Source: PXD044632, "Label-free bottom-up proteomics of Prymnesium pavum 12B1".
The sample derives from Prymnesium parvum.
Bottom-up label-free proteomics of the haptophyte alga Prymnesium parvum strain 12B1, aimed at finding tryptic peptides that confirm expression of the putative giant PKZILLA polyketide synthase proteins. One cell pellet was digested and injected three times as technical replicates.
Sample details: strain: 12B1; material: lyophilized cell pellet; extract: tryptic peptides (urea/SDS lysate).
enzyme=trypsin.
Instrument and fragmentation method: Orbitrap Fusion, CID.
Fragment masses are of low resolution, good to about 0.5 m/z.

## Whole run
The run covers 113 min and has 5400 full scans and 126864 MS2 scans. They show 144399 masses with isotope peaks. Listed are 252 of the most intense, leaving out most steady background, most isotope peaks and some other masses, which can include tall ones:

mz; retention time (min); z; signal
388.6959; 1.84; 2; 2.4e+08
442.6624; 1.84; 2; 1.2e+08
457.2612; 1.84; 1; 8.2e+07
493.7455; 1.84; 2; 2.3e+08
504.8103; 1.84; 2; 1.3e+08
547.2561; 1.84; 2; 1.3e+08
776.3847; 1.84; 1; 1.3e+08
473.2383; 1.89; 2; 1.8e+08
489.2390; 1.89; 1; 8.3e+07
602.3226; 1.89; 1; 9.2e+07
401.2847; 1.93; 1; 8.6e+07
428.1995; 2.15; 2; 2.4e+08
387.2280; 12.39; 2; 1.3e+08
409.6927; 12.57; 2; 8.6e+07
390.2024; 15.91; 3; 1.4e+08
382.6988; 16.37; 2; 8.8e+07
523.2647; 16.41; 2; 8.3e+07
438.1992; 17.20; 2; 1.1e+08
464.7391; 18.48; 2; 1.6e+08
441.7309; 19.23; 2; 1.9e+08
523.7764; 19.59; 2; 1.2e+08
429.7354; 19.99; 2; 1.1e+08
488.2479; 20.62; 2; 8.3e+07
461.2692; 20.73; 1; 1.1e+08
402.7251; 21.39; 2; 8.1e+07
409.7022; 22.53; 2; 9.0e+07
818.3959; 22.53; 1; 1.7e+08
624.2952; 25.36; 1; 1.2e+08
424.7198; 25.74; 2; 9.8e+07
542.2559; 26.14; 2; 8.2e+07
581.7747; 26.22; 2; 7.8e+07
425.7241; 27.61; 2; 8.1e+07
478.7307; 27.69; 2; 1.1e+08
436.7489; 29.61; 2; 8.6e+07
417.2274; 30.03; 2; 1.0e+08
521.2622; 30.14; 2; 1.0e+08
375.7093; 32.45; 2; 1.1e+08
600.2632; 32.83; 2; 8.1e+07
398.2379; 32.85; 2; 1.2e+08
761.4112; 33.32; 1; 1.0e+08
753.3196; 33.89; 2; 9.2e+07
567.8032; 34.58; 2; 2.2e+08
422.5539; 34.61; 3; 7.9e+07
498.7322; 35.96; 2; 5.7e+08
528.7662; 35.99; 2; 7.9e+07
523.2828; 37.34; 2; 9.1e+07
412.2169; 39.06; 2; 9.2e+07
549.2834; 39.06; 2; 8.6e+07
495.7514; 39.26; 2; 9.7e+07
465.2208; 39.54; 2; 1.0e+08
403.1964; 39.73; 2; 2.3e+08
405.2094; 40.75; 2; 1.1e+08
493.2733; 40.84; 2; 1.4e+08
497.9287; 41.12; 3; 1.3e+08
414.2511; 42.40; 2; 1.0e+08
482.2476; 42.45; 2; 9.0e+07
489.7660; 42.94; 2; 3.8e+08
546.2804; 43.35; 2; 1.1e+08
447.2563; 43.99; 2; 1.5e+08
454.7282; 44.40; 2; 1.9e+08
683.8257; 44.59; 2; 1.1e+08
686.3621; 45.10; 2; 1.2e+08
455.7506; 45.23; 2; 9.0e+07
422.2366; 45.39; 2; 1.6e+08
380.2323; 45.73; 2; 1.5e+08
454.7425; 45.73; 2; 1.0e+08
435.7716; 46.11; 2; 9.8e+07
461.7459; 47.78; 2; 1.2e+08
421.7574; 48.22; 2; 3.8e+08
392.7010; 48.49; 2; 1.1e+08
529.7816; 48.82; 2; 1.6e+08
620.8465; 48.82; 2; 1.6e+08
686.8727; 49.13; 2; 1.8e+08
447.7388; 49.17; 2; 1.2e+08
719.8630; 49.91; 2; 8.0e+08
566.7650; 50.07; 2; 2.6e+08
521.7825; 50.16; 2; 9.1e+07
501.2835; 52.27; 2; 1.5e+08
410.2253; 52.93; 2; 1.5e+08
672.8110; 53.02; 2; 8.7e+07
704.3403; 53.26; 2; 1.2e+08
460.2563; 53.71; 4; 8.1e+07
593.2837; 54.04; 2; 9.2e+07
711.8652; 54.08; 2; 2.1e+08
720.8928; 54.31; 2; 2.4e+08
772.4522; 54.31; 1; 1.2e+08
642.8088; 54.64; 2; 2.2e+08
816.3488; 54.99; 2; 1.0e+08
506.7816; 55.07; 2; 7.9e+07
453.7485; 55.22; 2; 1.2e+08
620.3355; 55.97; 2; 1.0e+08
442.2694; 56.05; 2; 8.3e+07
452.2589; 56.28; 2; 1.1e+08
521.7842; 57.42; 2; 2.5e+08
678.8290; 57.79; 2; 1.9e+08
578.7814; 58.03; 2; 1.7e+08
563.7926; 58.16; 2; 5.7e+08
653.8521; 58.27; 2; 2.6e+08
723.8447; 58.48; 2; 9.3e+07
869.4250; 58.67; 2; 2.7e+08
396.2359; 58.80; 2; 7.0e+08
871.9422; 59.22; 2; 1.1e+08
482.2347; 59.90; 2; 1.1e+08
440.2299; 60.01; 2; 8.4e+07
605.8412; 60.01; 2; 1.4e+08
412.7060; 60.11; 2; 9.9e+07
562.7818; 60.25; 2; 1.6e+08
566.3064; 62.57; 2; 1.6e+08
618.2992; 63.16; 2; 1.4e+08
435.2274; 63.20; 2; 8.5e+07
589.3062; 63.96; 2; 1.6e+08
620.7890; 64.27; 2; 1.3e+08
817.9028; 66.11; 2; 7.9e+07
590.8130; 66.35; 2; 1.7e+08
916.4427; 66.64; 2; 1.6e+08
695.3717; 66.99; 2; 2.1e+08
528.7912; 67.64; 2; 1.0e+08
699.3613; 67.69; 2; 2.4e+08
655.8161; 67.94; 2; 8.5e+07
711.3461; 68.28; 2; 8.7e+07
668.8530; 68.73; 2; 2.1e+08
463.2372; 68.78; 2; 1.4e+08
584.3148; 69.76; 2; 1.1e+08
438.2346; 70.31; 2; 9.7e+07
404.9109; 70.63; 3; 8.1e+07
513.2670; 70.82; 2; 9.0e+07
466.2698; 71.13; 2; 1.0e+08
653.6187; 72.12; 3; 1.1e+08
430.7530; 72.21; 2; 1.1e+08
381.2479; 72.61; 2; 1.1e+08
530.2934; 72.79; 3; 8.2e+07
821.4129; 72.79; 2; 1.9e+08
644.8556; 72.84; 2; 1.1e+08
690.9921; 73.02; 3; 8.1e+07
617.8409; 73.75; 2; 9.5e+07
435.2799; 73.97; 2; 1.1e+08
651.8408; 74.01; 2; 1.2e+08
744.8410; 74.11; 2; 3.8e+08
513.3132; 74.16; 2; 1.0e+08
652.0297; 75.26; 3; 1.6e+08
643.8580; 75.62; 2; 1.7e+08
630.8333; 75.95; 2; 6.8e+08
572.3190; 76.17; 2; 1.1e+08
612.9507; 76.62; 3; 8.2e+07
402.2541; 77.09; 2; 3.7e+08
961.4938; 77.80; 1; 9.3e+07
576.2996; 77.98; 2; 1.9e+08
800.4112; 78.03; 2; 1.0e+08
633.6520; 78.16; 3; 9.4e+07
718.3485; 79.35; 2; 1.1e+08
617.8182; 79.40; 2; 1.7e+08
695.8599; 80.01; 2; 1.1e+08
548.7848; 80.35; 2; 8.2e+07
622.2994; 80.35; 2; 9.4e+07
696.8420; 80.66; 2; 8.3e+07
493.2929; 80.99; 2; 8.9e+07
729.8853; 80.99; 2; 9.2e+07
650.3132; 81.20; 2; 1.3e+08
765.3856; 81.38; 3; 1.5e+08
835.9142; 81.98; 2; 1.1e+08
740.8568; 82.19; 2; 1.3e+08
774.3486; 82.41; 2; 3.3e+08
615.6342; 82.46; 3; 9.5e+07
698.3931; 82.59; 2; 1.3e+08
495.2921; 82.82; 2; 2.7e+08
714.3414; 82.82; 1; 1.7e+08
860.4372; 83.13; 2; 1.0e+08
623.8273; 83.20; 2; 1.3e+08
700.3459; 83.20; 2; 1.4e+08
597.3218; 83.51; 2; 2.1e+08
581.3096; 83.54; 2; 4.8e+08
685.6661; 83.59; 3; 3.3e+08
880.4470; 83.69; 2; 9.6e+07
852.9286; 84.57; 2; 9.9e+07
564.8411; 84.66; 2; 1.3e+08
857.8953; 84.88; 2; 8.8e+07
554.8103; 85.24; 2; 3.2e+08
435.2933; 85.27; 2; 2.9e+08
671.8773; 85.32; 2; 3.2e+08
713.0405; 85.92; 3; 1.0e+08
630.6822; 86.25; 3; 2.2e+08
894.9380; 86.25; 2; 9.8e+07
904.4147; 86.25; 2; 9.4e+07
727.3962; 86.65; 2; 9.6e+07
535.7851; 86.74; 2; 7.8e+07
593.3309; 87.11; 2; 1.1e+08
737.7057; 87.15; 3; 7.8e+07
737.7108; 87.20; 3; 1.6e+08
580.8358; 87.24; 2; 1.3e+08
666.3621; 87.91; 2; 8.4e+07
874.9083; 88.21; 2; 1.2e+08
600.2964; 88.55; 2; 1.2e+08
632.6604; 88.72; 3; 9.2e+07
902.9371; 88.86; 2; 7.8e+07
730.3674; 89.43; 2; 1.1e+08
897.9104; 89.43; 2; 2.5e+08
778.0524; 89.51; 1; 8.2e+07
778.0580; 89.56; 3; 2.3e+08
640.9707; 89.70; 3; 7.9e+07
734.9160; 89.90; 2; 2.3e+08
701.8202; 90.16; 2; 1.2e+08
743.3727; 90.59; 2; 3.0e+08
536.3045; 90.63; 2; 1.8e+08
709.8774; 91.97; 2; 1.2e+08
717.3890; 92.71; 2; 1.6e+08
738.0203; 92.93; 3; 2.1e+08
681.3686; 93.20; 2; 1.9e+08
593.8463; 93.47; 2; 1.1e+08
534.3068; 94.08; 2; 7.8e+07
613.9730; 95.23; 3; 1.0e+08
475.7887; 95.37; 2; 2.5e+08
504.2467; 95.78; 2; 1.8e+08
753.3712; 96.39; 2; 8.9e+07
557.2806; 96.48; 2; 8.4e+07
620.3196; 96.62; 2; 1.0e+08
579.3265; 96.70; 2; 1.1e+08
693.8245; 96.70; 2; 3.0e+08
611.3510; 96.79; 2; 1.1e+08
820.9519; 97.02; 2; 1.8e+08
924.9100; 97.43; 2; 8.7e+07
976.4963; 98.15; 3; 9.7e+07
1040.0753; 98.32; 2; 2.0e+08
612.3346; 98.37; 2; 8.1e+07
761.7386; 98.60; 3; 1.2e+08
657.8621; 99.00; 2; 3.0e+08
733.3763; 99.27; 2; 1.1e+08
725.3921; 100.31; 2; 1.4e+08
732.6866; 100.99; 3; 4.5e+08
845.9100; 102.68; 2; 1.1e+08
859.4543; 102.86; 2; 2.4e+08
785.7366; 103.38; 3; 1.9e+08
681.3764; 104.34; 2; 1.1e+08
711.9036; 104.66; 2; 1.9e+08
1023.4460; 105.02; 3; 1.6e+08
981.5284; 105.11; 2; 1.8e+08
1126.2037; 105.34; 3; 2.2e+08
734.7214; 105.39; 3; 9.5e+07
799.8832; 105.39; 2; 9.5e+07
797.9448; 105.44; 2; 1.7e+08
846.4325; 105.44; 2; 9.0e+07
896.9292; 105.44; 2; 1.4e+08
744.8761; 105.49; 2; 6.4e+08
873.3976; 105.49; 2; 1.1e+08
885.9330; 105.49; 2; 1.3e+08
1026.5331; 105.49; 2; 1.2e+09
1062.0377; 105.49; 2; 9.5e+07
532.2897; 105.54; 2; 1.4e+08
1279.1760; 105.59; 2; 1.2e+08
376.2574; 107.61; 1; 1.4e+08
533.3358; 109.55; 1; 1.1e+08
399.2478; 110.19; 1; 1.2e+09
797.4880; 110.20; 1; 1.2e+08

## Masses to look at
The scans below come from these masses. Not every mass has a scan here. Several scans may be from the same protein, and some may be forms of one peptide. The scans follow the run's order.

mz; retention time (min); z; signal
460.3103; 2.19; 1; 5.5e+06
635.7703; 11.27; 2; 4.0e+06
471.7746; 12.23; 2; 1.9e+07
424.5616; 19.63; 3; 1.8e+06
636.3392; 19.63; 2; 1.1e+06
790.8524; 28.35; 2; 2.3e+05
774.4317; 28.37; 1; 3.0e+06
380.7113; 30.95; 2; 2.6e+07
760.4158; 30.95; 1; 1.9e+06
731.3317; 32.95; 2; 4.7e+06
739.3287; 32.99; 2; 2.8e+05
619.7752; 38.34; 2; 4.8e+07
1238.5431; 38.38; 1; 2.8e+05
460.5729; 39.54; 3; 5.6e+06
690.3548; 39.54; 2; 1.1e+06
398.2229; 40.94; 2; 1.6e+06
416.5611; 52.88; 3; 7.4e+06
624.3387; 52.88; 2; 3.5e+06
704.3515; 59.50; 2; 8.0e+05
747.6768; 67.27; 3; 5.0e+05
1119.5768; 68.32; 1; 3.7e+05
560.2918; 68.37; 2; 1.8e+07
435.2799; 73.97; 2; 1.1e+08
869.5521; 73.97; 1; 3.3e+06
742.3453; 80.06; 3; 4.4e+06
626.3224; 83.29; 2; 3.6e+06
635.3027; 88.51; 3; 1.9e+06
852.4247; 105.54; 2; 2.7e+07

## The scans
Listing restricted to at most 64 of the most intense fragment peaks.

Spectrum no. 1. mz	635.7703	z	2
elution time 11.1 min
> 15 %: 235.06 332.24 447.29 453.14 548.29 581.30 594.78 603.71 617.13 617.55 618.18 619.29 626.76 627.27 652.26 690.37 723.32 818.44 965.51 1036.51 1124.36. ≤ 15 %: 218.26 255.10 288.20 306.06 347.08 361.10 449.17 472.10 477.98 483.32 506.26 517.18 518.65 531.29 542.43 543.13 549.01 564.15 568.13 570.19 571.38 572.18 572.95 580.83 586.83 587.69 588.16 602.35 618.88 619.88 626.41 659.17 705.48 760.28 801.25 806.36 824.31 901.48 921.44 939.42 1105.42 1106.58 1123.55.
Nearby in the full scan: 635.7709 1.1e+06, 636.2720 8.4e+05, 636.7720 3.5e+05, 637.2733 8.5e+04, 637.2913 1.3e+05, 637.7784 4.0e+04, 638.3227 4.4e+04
Likeliest peptide: M[Oxidation]SAM[Oxidation]QAATDNAK
Certainty: confident
Also possible: none found
Peak labels: 626.76 (precursor-H2O++), 619.29 (y6+), 548.29 (y5+), 690.37 (y7+), 965.51 (y9+), 818.44 (y8+), 447.29 (y4+), 1036.51 (y10+), 235.06 (b2+), 723.32 (b7+), 453.14 (b4+), 581.30 (b5+), 1124.36 (b11+), 652.26 (b6+), 332.24 (y3+), 824.31 (b8+), 306.06 (b3+), 806.36 (b8-H2O+), 939.42 (b9+), 218.26 (y2+), 921.44 (b9-H2O+), 1105.42 (y11-H2O+), 483.32 (y9++), 288.20 (b3-H2O+), 1123.55 (y11+), 564.15 (b5-NH3+), 531.29 (y5-NH3+), 602.35 (y6-NH3+)

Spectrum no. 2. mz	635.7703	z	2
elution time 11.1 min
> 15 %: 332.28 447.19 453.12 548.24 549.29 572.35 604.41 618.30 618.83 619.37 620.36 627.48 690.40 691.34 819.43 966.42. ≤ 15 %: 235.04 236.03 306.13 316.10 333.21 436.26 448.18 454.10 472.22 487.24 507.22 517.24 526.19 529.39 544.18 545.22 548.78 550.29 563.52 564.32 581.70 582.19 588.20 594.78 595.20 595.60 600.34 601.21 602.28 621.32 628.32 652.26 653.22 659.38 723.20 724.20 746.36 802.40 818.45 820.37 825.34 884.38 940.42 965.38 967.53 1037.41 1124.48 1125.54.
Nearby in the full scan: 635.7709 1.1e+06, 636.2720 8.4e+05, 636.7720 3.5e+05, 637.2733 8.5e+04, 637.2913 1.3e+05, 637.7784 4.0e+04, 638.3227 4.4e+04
The same precursor as scan 1 and at about the same time. Shared peaks include that scan's b11+, y3+, y4+, y5+, y6+, y7+, y8+ and y9+.
Likeliest peptide: M[Oxidation]SAM[Oxidation]QAATDNAK
Certainty: confident
Also possible: none found
Peak labels: 619.37 (y6+), 548.24 (y5+), 447.19 (y4+), 453.12 (b4+), 332.28 (y3+), 690.40 (y7+), 818.45 (y8+), 235.04 (b2+), 965.38 (y9+), 723.20 (b7+), 564.32 (b5-NH3+), 306.13 (b3+), 652.26 (b6+), 454.10 (b4+ 13C), 602.28 (y6-NH3+), 1124.48 (b11+)

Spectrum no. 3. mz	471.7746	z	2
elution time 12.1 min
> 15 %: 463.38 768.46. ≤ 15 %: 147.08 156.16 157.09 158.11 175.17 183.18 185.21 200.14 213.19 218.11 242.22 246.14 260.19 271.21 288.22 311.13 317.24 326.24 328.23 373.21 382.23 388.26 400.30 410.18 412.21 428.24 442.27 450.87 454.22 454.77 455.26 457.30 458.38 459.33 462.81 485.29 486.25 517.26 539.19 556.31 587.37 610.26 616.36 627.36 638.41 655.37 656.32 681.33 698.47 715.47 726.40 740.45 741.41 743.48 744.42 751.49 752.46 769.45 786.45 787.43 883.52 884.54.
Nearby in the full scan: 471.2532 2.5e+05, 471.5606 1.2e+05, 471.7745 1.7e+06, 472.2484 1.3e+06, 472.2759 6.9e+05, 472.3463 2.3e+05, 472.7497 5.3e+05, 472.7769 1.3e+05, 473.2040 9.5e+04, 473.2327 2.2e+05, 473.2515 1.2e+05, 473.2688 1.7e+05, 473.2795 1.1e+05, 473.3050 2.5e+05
Likeliest peptide: RAQEAVLR
Certainty: confident
Also possible: none found
Peak labels: 768.46 (b7+), 175.17 (y1+), 458.38 (y4+), 655.37 (b6+), 485.29 (b4+), 786.45 (y7+), 462.81 (precursor-H2O++), 656.32 (b6+ 13C), 539.19 (b5-NH3+), 740.45 (a7+), 271.21 (y2-NH3+), 556.31 (b5+), 787.43 (y7+ 13C), 158.11 (y1-NH3+), 328.23 (a3+), 715.47 (y6+), 459.33 (y4+ 13C), 200.14 (a2+), 638.41 (b6-NH3+), 157.09 (y1-H2O+), 486.25 (b4+ 13C)

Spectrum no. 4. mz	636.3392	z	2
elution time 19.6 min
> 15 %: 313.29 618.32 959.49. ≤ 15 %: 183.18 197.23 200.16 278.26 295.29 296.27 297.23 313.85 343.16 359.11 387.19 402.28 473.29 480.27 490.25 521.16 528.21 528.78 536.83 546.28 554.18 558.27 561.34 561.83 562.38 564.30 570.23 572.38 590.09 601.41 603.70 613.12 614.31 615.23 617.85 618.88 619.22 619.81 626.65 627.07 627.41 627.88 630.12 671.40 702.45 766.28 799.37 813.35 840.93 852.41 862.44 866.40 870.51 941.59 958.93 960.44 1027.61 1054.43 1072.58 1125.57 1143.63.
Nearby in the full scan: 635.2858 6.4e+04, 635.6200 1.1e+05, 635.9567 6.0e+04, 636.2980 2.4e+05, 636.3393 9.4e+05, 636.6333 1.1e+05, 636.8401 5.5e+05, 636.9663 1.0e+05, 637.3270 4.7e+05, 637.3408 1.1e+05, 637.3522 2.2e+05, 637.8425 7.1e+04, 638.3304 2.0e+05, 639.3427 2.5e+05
Likeliest peptide: KAIPC[Carbamidomethyl]TQAPSAK
Certainty: confident
Also possible: none found
Peak labels: 959.49 (y9+), 313.29 (b3+), 295.29 (b3-H2O+), 1143.63 (y11+), 480.27 (y9++), 870.51 (b8+), 402.28 (y4+), 536.83 (y10++), 572.38 (y11++), 1072.58 (y10+), 627.41 (precursor-H2O++), 799.37 (b7+), 570.23 (b5+), 601.41 (y6+), 473.29 (y5+), 852.41 (b8-H2O+), 960.44 (y9+ 13C)

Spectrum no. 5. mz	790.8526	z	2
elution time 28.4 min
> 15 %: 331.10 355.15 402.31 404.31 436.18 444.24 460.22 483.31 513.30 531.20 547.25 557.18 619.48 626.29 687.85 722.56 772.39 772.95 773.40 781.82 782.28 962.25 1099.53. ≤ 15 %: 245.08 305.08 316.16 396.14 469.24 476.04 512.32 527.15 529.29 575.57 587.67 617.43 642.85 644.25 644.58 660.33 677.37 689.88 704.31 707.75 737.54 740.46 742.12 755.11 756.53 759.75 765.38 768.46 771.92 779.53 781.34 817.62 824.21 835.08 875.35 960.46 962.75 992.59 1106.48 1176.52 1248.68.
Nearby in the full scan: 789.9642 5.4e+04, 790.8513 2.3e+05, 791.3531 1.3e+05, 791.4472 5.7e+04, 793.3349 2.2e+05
Likeliest peptide: [Gln->pyro-Glu]-QQGGGAHSEEAAAAASR
Certainty: confident
Also possible: none found
Peak labels: 781.82 (precursor-H2O++), 962.25 (y10+), 404.31 (y4+), 619.48 (b7+), 1099.53 (y11+), 529.29 (y6-NH3+), 245.08 (y2-NH3+), 1248.68 (b14+), 1106.48 (b12+), 642.85 (y14++), 316.16 (y3-NH3+), 617.43 (y7+), 875.35 (y9+)

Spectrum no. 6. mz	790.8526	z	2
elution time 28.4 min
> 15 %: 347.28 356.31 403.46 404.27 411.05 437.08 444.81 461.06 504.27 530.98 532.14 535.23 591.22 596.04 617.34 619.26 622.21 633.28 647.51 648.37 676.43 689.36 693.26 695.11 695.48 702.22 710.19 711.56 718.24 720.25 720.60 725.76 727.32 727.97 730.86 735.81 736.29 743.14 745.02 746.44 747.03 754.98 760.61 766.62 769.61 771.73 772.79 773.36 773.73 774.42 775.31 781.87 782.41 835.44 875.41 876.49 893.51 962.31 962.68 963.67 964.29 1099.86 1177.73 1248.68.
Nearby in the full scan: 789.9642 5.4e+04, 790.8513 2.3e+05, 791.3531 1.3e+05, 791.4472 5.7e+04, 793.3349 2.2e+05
Same precursor as scan 5 and at about the same time. The peaks in common include scan 5's b7+, b14+, y4+, y7+, y9+ and y10+.
Likeliest peptide: [Gln->pyro-Glu]-QQGGGAHSEEAAAAASR
Certainty: confident
Also possible: none found
Peak labels: 781.87 (precursor-H2O++), 962.31 (y10+), 964.29 (b10+), 404.27 (y4+), 619.26 (b7+), 1177.73 (b13+), 617.34 (y7+), 411.05 (b5+), 591.22 (a7+), 875.41 (y9+), 689.36 (b8-NH3+), 1248.68 (b14+), 835.44 (b9+), 876.49 (y9+ 13C), 746.44 (y8+)

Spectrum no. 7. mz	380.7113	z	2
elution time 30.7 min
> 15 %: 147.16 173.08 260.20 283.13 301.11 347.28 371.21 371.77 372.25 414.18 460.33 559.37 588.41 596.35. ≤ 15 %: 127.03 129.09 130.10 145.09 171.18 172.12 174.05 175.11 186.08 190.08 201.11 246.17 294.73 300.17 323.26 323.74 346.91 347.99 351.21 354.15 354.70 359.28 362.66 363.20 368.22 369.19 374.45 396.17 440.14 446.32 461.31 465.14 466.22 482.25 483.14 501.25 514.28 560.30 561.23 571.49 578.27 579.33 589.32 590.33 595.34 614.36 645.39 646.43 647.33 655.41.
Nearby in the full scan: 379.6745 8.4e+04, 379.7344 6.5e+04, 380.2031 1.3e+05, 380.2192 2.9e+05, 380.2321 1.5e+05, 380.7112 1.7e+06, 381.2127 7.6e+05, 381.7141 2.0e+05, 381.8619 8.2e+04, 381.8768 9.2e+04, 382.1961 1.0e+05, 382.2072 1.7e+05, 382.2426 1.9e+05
Likeliest peptide: DGQLSIK
Certainty: confident
Also possible: none found
Peak labels: 460.33 (y4+), 371.77 (precursor-H2O++), 347.28 (y3+), 301.11 (b3+), 283.13 (b3-H2O+), 147.16 (y1+), 260.20 (y2+), 173.08 (b2+), 588.41 (y5+), 596.35 (b6-H2O+), 414.18 (b4+), 396.17 (b4-H2O+), 294.73 (y5++), 323.26 (y6++), 130.10 (y1-NH3+), 614.36 (b6+), 589.32 (y5+ 13C), 501.25 (b5+), 145.09 (a2+), 129.09 (y1-H2O+), 461.31 (y4+ 13C), 645.39 (y6+)

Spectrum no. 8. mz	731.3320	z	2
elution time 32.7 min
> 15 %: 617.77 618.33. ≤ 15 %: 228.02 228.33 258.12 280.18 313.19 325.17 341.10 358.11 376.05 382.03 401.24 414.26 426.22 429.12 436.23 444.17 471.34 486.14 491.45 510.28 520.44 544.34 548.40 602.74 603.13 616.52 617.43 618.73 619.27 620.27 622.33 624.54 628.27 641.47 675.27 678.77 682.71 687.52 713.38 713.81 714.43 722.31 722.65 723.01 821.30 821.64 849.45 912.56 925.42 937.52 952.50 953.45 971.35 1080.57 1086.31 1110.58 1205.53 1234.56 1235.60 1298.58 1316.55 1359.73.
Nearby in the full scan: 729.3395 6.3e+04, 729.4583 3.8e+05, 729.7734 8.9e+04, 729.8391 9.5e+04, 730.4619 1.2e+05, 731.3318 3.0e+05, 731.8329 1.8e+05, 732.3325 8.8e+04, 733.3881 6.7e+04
Likeliest peptide: INPGQMSNEDQTK
Certainty: confident
Also possible: none found
Peak labels: 617.77 (y11++), 1234.56 (y11+), 722.31 (precursor-H2O++), 821.30 (y7+), 620.27 (y5+), 952.50 (y8+), 1235.60 (y11+ 13C), 603.13 (y5-NH3+), 228.02 (b2+), 641.47 (b6+), 971.35 (b9+), 1086.31 (b10+)

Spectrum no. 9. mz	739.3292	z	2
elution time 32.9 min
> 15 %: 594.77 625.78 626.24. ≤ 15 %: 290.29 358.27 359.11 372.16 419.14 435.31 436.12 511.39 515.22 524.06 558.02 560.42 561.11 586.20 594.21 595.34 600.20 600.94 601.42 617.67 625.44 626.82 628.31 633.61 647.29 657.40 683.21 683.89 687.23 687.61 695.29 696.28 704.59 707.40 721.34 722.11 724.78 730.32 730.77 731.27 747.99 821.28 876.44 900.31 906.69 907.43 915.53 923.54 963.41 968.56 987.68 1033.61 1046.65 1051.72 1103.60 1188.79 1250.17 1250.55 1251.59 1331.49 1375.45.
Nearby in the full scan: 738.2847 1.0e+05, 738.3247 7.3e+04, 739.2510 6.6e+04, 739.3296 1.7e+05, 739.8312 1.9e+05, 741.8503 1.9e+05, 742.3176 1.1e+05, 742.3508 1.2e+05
Relative to scan 8, the neutral mass is about 15.99 Da heavier. Shared peaks include scan 8's y7+. Shifted by that mass, divided by the ion's charge: that scan's b6+ to 657.40, y11+ to 1250.55, y11++ to 625.78.
Likeliest peptide: INPGQM[Oxidation]SNEDQTK
Certainty: confident
Also possible: none found
Peak labels: 625.78 (y11++), 1250.55 (y11+), 821.28 (y7+), 1251.59 (y11+ 13C), 657.40 (b6+), 1331.49 (b12+), 358.27 (y3-H2O+)

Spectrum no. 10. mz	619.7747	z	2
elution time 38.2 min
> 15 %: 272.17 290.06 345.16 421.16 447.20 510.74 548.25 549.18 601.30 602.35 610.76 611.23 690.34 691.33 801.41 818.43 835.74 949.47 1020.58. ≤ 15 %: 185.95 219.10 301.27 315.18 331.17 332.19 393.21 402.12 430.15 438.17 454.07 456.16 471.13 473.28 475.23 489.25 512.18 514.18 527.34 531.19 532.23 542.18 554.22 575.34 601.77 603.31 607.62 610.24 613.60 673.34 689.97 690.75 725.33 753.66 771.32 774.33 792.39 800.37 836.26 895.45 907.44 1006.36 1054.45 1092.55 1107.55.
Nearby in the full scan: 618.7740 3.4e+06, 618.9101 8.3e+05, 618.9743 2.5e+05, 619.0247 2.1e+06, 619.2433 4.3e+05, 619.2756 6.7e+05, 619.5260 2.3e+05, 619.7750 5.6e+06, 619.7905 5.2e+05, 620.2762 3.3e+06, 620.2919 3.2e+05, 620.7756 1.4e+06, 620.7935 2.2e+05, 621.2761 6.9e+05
Against scan 1, the neutral mass is about 31.99 Da lighter. Recurring here: that scan's y3+, y4+, y5+, y7+ and y8+. Shifted by that mass: scan 1's b4+ to 421.16, b8+ to 792.39, b9+ to 907.44, b11+ to 1092.55.
Likeliest peptide: MSAMQAATDNAK
Certainty: confident
Also possible: none found
Peak labels: 690.34 (y7+), 818.43 (y8+), 548.25 (y5+), 610.76 (precursor-H2O++), 290.06 (b3+), 949.47 (y9+), 1020.58 (y10+), 447.20 (y4+), 272.17 (b3-H2O+), 421.16 (b4+), 602.35 (y6-NH3+ or b6-H2O+), 601.30 (y6-H2O+), 510.74 (y10++), 801.41 (y8-NH3+), 554.22 (y11++), 332.19 (y3+), 907.44 (b9+), 532.23 (b5-NH3+), 393.21 (a4+), 531.19 (b5-H2O+), 219.10 (b2+), 792.39 (b8+), 1092.55 (b11+), 315.18 (y3-NH3+), 1107.55 (y11+), 774.33 (b8-H2O+), 800.37 (y8-H2O+), 430.15 (y4-NH3+), 475.23 (y9++)

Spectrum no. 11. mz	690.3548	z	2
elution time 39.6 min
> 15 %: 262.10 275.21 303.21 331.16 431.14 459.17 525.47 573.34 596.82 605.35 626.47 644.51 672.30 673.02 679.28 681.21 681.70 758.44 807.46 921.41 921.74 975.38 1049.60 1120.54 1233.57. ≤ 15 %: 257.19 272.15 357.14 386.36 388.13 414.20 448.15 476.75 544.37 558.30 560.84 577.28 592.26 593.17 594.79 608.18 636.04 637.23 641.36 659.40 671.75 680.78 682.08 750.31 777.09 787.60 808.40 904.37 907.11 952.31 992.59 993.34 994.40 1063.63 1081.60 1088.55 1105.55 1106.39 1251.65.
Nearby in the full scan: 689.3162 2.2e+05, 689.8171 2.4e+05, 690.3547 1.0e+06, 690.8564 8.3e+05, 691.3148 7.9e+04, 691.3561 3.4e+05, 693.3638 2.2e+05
Likeliest peptide: GLC[Carbamidomethyl]GAYNANAIKK
Certainty: confident
Also possible: none found
Peak labels: 605.35 (y11++), 1049.60 (y10+), 681.21 (precursor-H2O++), 921.41 (b9+ or y8+), 758.44 (y7+), 573.34 (y5+), 1233.57 (b12+), 525.47 (y10++), 459.17 (b5+), 644.51 (y6+), 275.21 (y2+), 431.14 (a5+), 807.46 (b8+), 303.21 (a3+), 331.16 (b3+), 975.38 (b10-NH3+), 257.19 (y2-H2O+), 1088.55 (b11-NH3+), 388.13 (b4+), 808.40 (b8+ 13C), 992.59 (y9+), 1105.55 (b11+), 904.37 (b9-NH3+)

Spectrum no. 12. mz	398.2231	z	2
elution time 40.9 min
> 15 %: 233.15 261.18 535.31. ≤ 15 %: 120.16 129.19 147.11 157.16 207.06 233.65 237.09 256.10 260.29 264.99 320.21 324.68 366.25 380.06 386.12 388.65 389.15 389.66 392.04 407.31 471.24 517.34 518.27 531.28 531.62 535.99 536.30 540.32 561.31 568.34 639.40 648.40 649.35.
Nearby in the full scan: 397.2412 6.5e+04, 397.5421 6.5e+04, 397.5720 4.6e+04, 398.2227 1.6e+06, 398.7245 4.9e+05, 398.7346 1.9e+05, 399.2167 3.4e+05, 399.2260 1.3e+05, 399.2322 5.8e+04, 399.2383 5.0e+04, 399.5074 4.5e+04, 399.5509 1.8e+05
Likeliest peptide: M[Oxidation]IFAGIK
Certainty: leaning
Also possible: none found
Peak labels: 535.31 (y5+), 233.15 (a2+), 261.18 (b2+), 120.16 (Imm-F), 648.40 (y6+), 389.15 (precursor-H2O++), 517.34 (y5-H2O+), 649.35 (b6+), 260.29 (y2+), 536.30 (b5+), 147.11 (y1+)

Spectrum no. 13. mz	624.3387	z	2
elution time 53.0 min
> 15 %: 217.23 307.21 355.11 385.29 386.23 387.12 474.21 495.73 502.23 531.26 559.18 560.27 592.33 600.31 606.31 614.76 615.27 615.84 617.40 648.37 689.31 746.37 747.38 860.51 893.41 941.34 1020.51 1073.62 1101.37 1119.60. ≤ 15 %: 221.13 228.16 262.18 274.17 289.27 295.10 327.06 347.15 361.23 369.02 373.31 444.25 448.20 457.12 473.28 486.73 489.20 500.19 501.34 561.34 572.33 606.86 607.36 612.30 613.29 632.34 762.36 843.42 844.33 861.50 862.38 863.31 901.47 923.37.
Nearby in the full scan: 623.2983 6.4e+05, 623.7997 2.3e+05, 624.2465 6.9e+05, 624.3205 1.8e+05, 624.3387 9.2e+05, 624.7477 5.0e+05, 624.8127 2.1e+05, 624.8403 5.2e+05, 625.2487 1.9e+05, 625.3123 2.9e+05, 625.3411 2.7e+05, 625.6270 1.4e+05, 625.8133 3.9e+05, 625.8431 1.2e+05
Likeliest peptide: KVC[Carbamidomethyl]LVSITGDR
Certainty: confident
Also possible: none found
Peak labels: 615.27 (precursor-H2O++), 1020.51 (y9+), 648.37 (y6+), 747.38 (y7+), 1119.60 (y10+), 860.51 (y8+), 600.31 (b5+), 1073.62 (b10+), 501.34 (b4+), 561.34 (y5+), 448.20 (y4+), 843.42 (y8-NH3+), 228.16 (b2+), 473.28 (a4+), 901.47 (b8+), 572.33 (a5+), 861.50 (y8+ 13C), 347.15 (y3+)

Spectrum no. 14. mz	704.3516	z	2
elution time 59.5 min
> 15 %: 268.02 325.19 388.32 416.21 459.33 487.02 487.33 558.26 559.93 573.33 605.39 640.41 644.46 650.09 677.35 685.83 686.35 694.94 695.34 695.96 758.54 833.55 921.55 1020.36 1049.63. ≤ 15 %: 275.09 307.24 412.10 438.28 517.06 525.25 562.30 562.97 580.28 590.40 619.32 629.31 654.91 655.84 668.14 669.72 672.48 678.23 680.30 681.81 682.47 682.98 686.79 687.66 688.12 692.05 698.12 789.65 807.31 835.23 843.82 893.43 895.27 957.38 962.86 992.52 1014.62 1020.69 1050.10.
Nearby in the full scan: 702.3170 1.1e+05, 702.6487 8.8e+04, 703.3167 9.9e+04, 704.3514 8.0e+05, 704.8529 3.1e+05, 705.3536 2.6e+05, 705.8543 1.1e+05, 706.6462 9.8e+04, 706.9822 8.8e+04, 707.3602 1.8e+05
Relative to scan 11, this peptide measures about 27.99 Da heavier. The peaks in common include scan 11's y5+, y6+, y7+, y9+, y10+ and y11++. Moved by the same mass: scan 11's b4+ to 416.21, b5+ to 487.33.
Likeliest peptide: [Formyl]-GLC[Carbamidomethyl]GAYNANAIKK
Certainty: fairly confident
Also possible: none found
Peak labels: 921.55 (y8+), 416.21 (b4+), 1049.63 (y10+), 605.39 (y11++), 695.34 (precursor-H2O++), 487.33 (b5+), 758.54 (y7+), 1020.36 (b10+), 388.32 (y3+), 459.33 (y4+), 573.33 (y5+), 644.46 (y6+), 992.52 (y9+)

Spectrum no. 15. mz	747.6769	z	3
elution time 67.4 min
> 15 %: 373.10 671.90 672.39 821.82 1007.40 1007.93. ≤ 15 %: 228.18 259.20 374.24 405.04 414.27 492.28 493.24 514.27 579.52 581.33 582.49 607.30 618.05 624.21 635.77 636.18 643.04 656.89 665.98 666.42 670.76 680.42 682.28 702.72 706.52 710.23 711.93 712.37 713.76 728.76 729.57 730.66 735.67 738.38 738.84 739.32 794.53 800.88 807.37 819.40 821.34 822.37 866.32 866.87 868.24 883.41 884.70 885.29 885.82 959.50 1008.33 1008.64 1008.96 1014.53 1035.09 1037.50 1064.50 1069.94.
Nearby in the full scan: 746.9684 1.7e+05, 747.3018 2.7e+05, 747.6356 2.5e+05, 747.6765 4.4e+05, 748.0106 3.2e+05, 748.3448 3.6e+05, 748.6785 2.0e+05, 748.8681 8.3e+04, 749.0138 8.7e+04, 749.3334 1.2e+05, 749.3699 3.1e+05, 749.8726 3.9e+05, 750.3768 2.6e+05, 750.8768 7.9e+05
Likeliest peptide: INPGQMSNEDQTKFDTLM[Oxidation]R
Certainty: fairly confident
Also possible: none found
Peak labels: 671.90 (y17+++), 1007.40 (y17++), 866.32 (y14++), 800.88 (y13++), 492.28 (b5-H2O+), 1064.50 (y18++), 228.18 (b2+), 635.77 (y10++)

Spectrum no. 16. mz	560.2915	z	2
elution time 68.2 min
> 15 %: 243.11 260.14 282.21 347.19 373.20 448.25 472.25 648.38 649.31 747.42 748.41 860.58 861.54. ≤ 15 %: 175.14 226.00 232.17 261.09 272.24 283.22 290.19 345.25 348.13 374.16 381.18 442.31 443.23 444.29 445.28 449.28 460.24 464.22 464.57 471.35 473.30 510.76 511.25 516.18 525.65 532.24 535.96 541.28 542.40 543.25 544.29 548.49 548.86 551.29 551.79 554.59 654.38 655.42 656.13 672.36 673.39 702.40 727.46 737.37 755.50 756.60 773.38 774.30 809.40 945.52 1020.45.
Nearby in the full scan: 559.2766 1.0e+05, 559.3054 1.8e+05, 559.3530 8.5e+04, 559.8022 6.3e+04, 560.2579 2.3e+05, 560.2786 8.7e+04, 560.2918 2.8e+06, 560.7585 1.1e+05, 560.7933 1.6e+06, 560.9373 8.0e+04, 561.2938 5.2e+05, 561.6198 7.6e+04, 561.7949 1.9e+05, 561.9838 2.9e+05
Relative to scan 13, the neutral mass is about 128.09 Da lighter. Shared peaks include scan 13's y3+, y4+, y6+, y7+ and y8+. Moved by the same mass: that scan's b4+ to 373.20 (b3+ here), b5+ to 472.25 (b4+ here), b8+ to 773.38 (b7+ here), b10+ to 945.52 (b9+ here).
Likeliest peptide: VC[Carbamidomethyl]LVSITGDR
Certainty: confident
Also possible: none found
Peak labels: 860.58 (y8+), 648.38 (y6+), 747.42 (y7+), 373.20 (b3+), 260.14 (b2+), 472.25 (b4+), 448.25 (y4+), 861.54 (y8+ 13C), 649.31 (y6+ 13C), 347.19 (y3+), 748.41 (y7+ 13C), 243.11 (b2-NH3+), 444.29 (a4+), 551.29 (precursor-H2O++), 672.36 (b6+), 473.30 (b4+ 13C), 510.76 (y9++), 654.38 (b6-H2O+), 374.16 (b3+ 13C), 541.28 (b5-H2O+), 755.50 (b7-H2O+), 449.28 (y4+ 13C), 232.17 (a2+), 773.38 (b7+), 175.14 (y1+), 673.39 (b6+ 13C), 290.19 (y2+), 945.52 (b9+), 345.25 (a3+), 774.30 (b7+ 13C), 756.60 (b7-H2O+ 13C)

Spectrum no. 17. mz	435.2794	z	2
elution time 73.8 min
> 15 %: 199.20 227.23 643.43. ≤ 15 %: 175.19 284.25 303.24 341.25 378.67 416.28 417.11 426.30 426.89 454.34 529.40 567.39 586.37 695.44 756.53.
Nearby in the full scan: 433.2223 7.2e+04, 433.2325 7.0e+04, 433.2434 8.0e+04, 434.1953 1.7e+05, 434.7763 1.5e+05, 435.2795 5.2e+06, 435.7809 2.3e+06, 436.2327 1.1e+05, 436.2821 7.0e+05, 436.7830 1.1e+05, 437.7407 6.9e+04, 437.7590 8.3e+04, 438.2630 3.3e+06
Likeliest peptide: ILGGLLQR
Certainty: confident
Also possible: none found
Peak labels: 643.43 (y6+), 227.23 (b2+), 199.20 (a2+), 416.28 (y3+), 756.53 (y7+), 454.34 (b5+), 378.67 (y7++), 586.37 (y5+), 303.24 (y2+), 341.25 (b4+), 175.19 (y1+), 567.39 (b6+), 695.44 (b7+), 529.40 (y4+), 284.25 (b3+), 417.11 (y3+ 13C)

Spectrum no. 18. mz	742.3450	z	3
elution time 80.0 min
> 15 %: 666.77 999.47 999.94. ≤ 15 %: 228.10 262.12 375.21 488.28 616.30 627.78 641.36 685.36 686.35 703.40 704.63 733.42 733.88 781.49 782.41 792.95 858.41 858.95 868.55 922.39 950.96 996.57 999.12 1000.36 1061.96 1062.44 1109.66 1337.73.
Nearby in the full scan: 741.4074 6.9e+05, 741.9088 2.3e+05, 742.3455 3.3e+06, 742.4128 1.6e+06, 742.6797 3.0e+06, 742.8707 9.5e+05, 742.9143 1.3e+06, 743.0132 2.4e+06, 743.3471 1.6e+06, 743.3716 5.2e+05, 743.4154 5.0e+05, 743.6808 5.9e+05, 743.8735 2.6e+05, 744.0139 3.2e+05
Compared with scan 15, this peptide measures about 16.00 Da lighter. The peaks in common include that scan's b2+. Shifted by that mass, divided by the ion's charge: scan 15's y13++ to 792.95, y14++ to 858.41, y17++ to 999.47, y17+++ to 666.77.
Likeliest peptide: INPGQMSNEDQTKFDTLMR
Certainty: fairly confident
Also possible: none found
Peak labels: 666.77 (y17+++), 999.47 (y17++), 858.41 (y14++), 792.95 (y13++), 228.10 (b2+)

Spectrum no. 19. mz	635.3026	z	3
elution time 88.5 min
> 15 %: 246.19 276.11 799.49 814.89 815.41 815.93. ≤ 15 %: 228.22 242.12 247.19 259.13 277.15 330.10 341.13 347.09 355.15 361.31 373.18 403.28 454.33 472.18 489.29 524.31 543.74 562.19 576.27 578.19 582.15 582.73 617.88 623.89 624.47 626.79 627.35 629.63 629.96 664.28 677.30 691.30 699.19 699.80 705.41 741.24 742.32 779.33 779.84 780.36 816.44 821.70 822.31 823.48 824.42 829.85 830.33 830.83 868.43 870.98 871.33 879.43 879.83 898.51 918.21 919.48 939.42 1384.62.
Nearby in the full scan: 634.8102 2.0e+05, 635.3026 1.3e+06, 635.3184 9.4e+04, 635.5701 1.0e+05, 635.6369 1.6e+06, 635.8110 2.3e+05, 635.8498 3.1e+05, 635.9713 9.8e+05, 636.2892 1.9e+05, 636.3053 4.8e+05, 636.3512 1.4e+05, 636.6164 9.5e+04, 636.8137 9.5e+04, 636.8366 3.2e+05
Likeliest peptide: FQAC[Carbamidomethyl]AYPDKWIYDVK
Certainty: confident
Also possible: none found
Peak labels: 814.89 (y13++), 276.11 (b2+), 246.19 (y2+), 779.84 (y12++), 830.33 (b13++), 347.09 (b3+), 259.13 (b2-NH3+), 741.24 (b6+), 578.19 (b5+), 524.31 (y4+), 361.31 (y3+), 823.48 (y6+)

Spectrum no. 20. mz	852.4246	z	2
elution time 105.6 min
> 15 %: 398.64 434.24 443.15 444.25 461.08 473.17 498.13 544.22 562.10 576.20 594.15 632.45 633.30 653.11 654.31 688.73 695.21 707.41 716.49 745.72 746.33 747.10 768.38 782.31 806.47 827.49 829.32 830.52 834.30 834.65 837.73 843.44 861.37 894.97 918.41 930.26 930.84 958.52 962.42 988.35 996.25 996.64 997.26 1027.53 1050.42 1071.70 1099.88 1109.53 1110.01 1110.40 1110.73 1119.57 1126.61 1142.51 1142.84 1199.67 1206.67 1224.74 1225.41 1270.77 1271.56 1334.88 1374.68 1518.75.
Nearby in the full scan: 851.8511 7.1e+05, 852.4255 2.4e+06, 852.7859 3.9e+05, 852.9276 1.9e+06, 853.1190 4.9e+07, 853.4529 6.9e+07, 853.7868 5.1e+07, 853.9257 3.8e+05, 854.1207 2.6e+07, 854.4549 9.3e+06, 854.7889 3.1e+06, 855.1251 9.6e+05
Likeliest peptide: ITQELMEIIAGADATGA
Certainty: fairly confident
Also possible: none found
Peak labels: 746.33 (y9+), 958.52 (b8+), 1270.77 (b12+), 633.30 (y8+), 444.25 (a4+), 1071.70 (b9+), 1142.51 (b10+), 562.10 (y7+), 716.49 (b6+), 434.24 (y5+), 827.49 (b7-H2O+), 843.44 (precursor-H2O++), 544.22 (y7-H2O+), 988.35 (y11+), 1199.67 (b11+), 1119.57 (y12+)

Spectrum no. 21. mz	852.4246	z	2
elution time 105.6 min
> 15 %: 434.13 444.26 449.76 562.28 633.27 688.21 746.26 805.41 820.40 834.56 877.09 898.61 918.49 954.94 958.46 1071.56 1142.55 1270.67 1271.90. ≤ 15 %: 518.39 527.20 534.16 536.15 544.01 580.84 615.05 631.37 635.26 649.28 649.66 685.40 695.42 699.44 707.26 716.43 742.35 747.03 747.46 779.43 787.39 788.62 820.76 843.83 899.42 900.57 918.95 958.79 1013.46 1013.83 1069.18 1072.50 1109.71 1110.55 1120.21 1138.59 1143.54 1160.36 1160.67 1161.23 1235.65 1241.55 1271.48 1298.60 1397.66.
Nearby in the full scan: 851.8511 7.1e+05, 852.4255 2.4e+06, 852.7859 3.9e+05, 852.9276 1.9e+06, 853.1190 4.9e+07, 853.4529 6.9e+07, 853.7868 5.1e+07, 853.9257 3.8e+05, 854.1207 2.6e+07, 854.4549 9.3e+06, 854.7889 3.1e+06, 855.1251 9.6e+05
Same precursor as scan 20 and at about the same time. Shared peaks include that scan's b8+, b9+, b10+, b12+, y5+, y7+, y8+ and y9+.
Likeliest peptide: ITQELMEIIAGADATGA
Certainty: fairly confident
Also possible: none found
Peak labels: 1071.56 (b9+), 958.46 (b8+), 434.13 (y5+), 633.27 (y8+), 1142.55 (b10+), 746.26 (y9+), 1270.67 (b12+), 444.26 (a4+), 562.28 (y7+), 1072.50 (b9+ 13C), 716.43 (b6+), 1271.48 (b12+ 13C), 1143.54 (b10+ 13C), 699.44 (b6-NH3+)

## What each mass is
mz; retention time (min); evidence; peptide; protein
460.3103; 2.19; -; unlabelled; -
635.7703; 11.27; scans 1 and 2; M[Oxidation]SAM[Oxidation]QAATDNAK; F-ATPase gamma subunit (A0AB34JGA5)
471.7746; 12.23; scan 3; RAQEAVLR; F-ATPase gamma subunit (A0AB34JGA5)
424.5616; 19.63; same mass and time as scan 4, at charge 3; KAIPC[Carbamidomethyl]TQAPSAK; F-ATPase gamma subunit (A0AB34JGA5)
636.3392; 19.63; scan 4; KAIPC[Carbamidomethyl]TQAPSAK; F-ATPase gamma subunit (A0AB34JGA5)
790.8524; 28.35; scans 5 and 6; [Gln->pyro-Glu]-QQGGGAHSEEAAAAASR; PDZ domain-containing protein (A0AB34JI00)
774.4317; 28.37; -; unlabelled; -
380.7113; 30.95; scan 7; DGQLSIK; F-ATPase gamma subunit (A0AB34JGA5)
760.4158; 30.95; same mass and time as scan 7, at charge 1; DGQLSIK; F-ATPase gamma subunit (A0AB34JGA5)
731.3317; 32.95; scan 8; INPGQMSNEDQTK; DUF6815 domain-containing protein (A0AB34JDR4)
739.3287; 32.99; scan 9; INPGQM[Oxidation]SNEDQTK; DUF6815 domain-containing protein (A0AB34JDR4)
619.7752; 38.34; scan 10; MSAMQAATDNAK; F-ATPase gamma subunit (A0AB34JGA5)
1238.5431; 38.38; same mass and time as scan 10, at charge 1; MSAMQAATDNAK; F-ATPase gamma subunit (A0AB34JGA5)
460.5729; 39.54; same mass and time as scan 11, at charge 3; GLC[Carbamidomethyl]GAYNANAIKK; F-ATPase gamma subunit (A0AB34JGA5)
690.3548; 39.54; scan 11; GLC[Carbamidomethyl]GAYNANAIKK; F-ATPase gamma subunit (A0AB34JGA5)
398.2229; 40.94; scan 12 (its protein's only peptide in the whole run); M[Oxidation]IFAGIK (uncertain); CYCS of Bos taurus, a contaminant, if the peptide is right (rests on one peptide)
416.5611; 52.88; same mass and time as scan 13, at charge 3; KVC[Carbamidomethyl]LVSITGDR; F-ATPase gamma subunit (A0AB34JGA5)
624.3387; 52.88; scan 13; KVC[Carbamidomethyl]LVSITGDR; F-ATPase gamma subunit (A0AB34JGA5)
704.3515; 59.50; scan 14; [Formyl]-GLC[Carbamidomethyl]GAYNANAIKK; F-ATPase gamma subunit (A0AB34JGA5)
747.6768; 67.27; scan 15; INPGQMSNEDQTKFDTLM[Oxidation]R; DUF6815 domain-containing protein (A0AB34JDR4)
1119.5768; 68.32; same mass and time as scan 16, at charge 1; VC[Carbamidomethyl]LVSITGDR; F-ATPase gamma subunit (A0AB34JGA5)
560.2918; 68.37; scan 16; VC[Carbamidomethyl]LVSITGDR; F-ATPase gamma subunit (A0AB34JGA5)
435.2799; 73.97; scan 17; ILGGLLQR; F-ATPase gamma subunit (A0AB34JGA5)
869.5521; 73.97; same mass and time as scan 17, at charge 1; ILGGLLQR; F-ATPase gamma subunit (A0AB34JGA5)
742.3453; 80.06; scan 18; INPGQMSNEDQTKFDTLMR; DUF6815 domain-containing protein (A0AB34JDR4)
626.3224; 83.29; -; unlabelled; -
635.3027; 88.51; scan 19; FQAC[Carbamidomethyl]AYPDKWIYDVK; DUF6815 domain-containing protein (A0AB34JDR4)
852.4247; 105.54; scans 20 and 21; ITQELMEIIAGADATGA; F-ATPase gamma subunit (A0AB34JGA5)

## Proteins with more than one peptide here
- Scans 1, 2, 3, 4, 7, 10, 11, 13, 14, 16, 17, 20 and 21: 9 peptides of F-ATPase gamma subunit (AB1Y20_023323, A0AB34JGA5). These scans cover residues 98-105, 116-123, 141-164, 201-212, 275-281, 335-346 and 364-380 of its 380 residues.
- Scans 8, 9, 15, 18 and 19: 3 peptides of DUF6815 domain-containing protein (AB1Y20_023403, A0AB34JDR4). These scans cover residues 1007-1025 and 1293-1307 of its 1337 residues.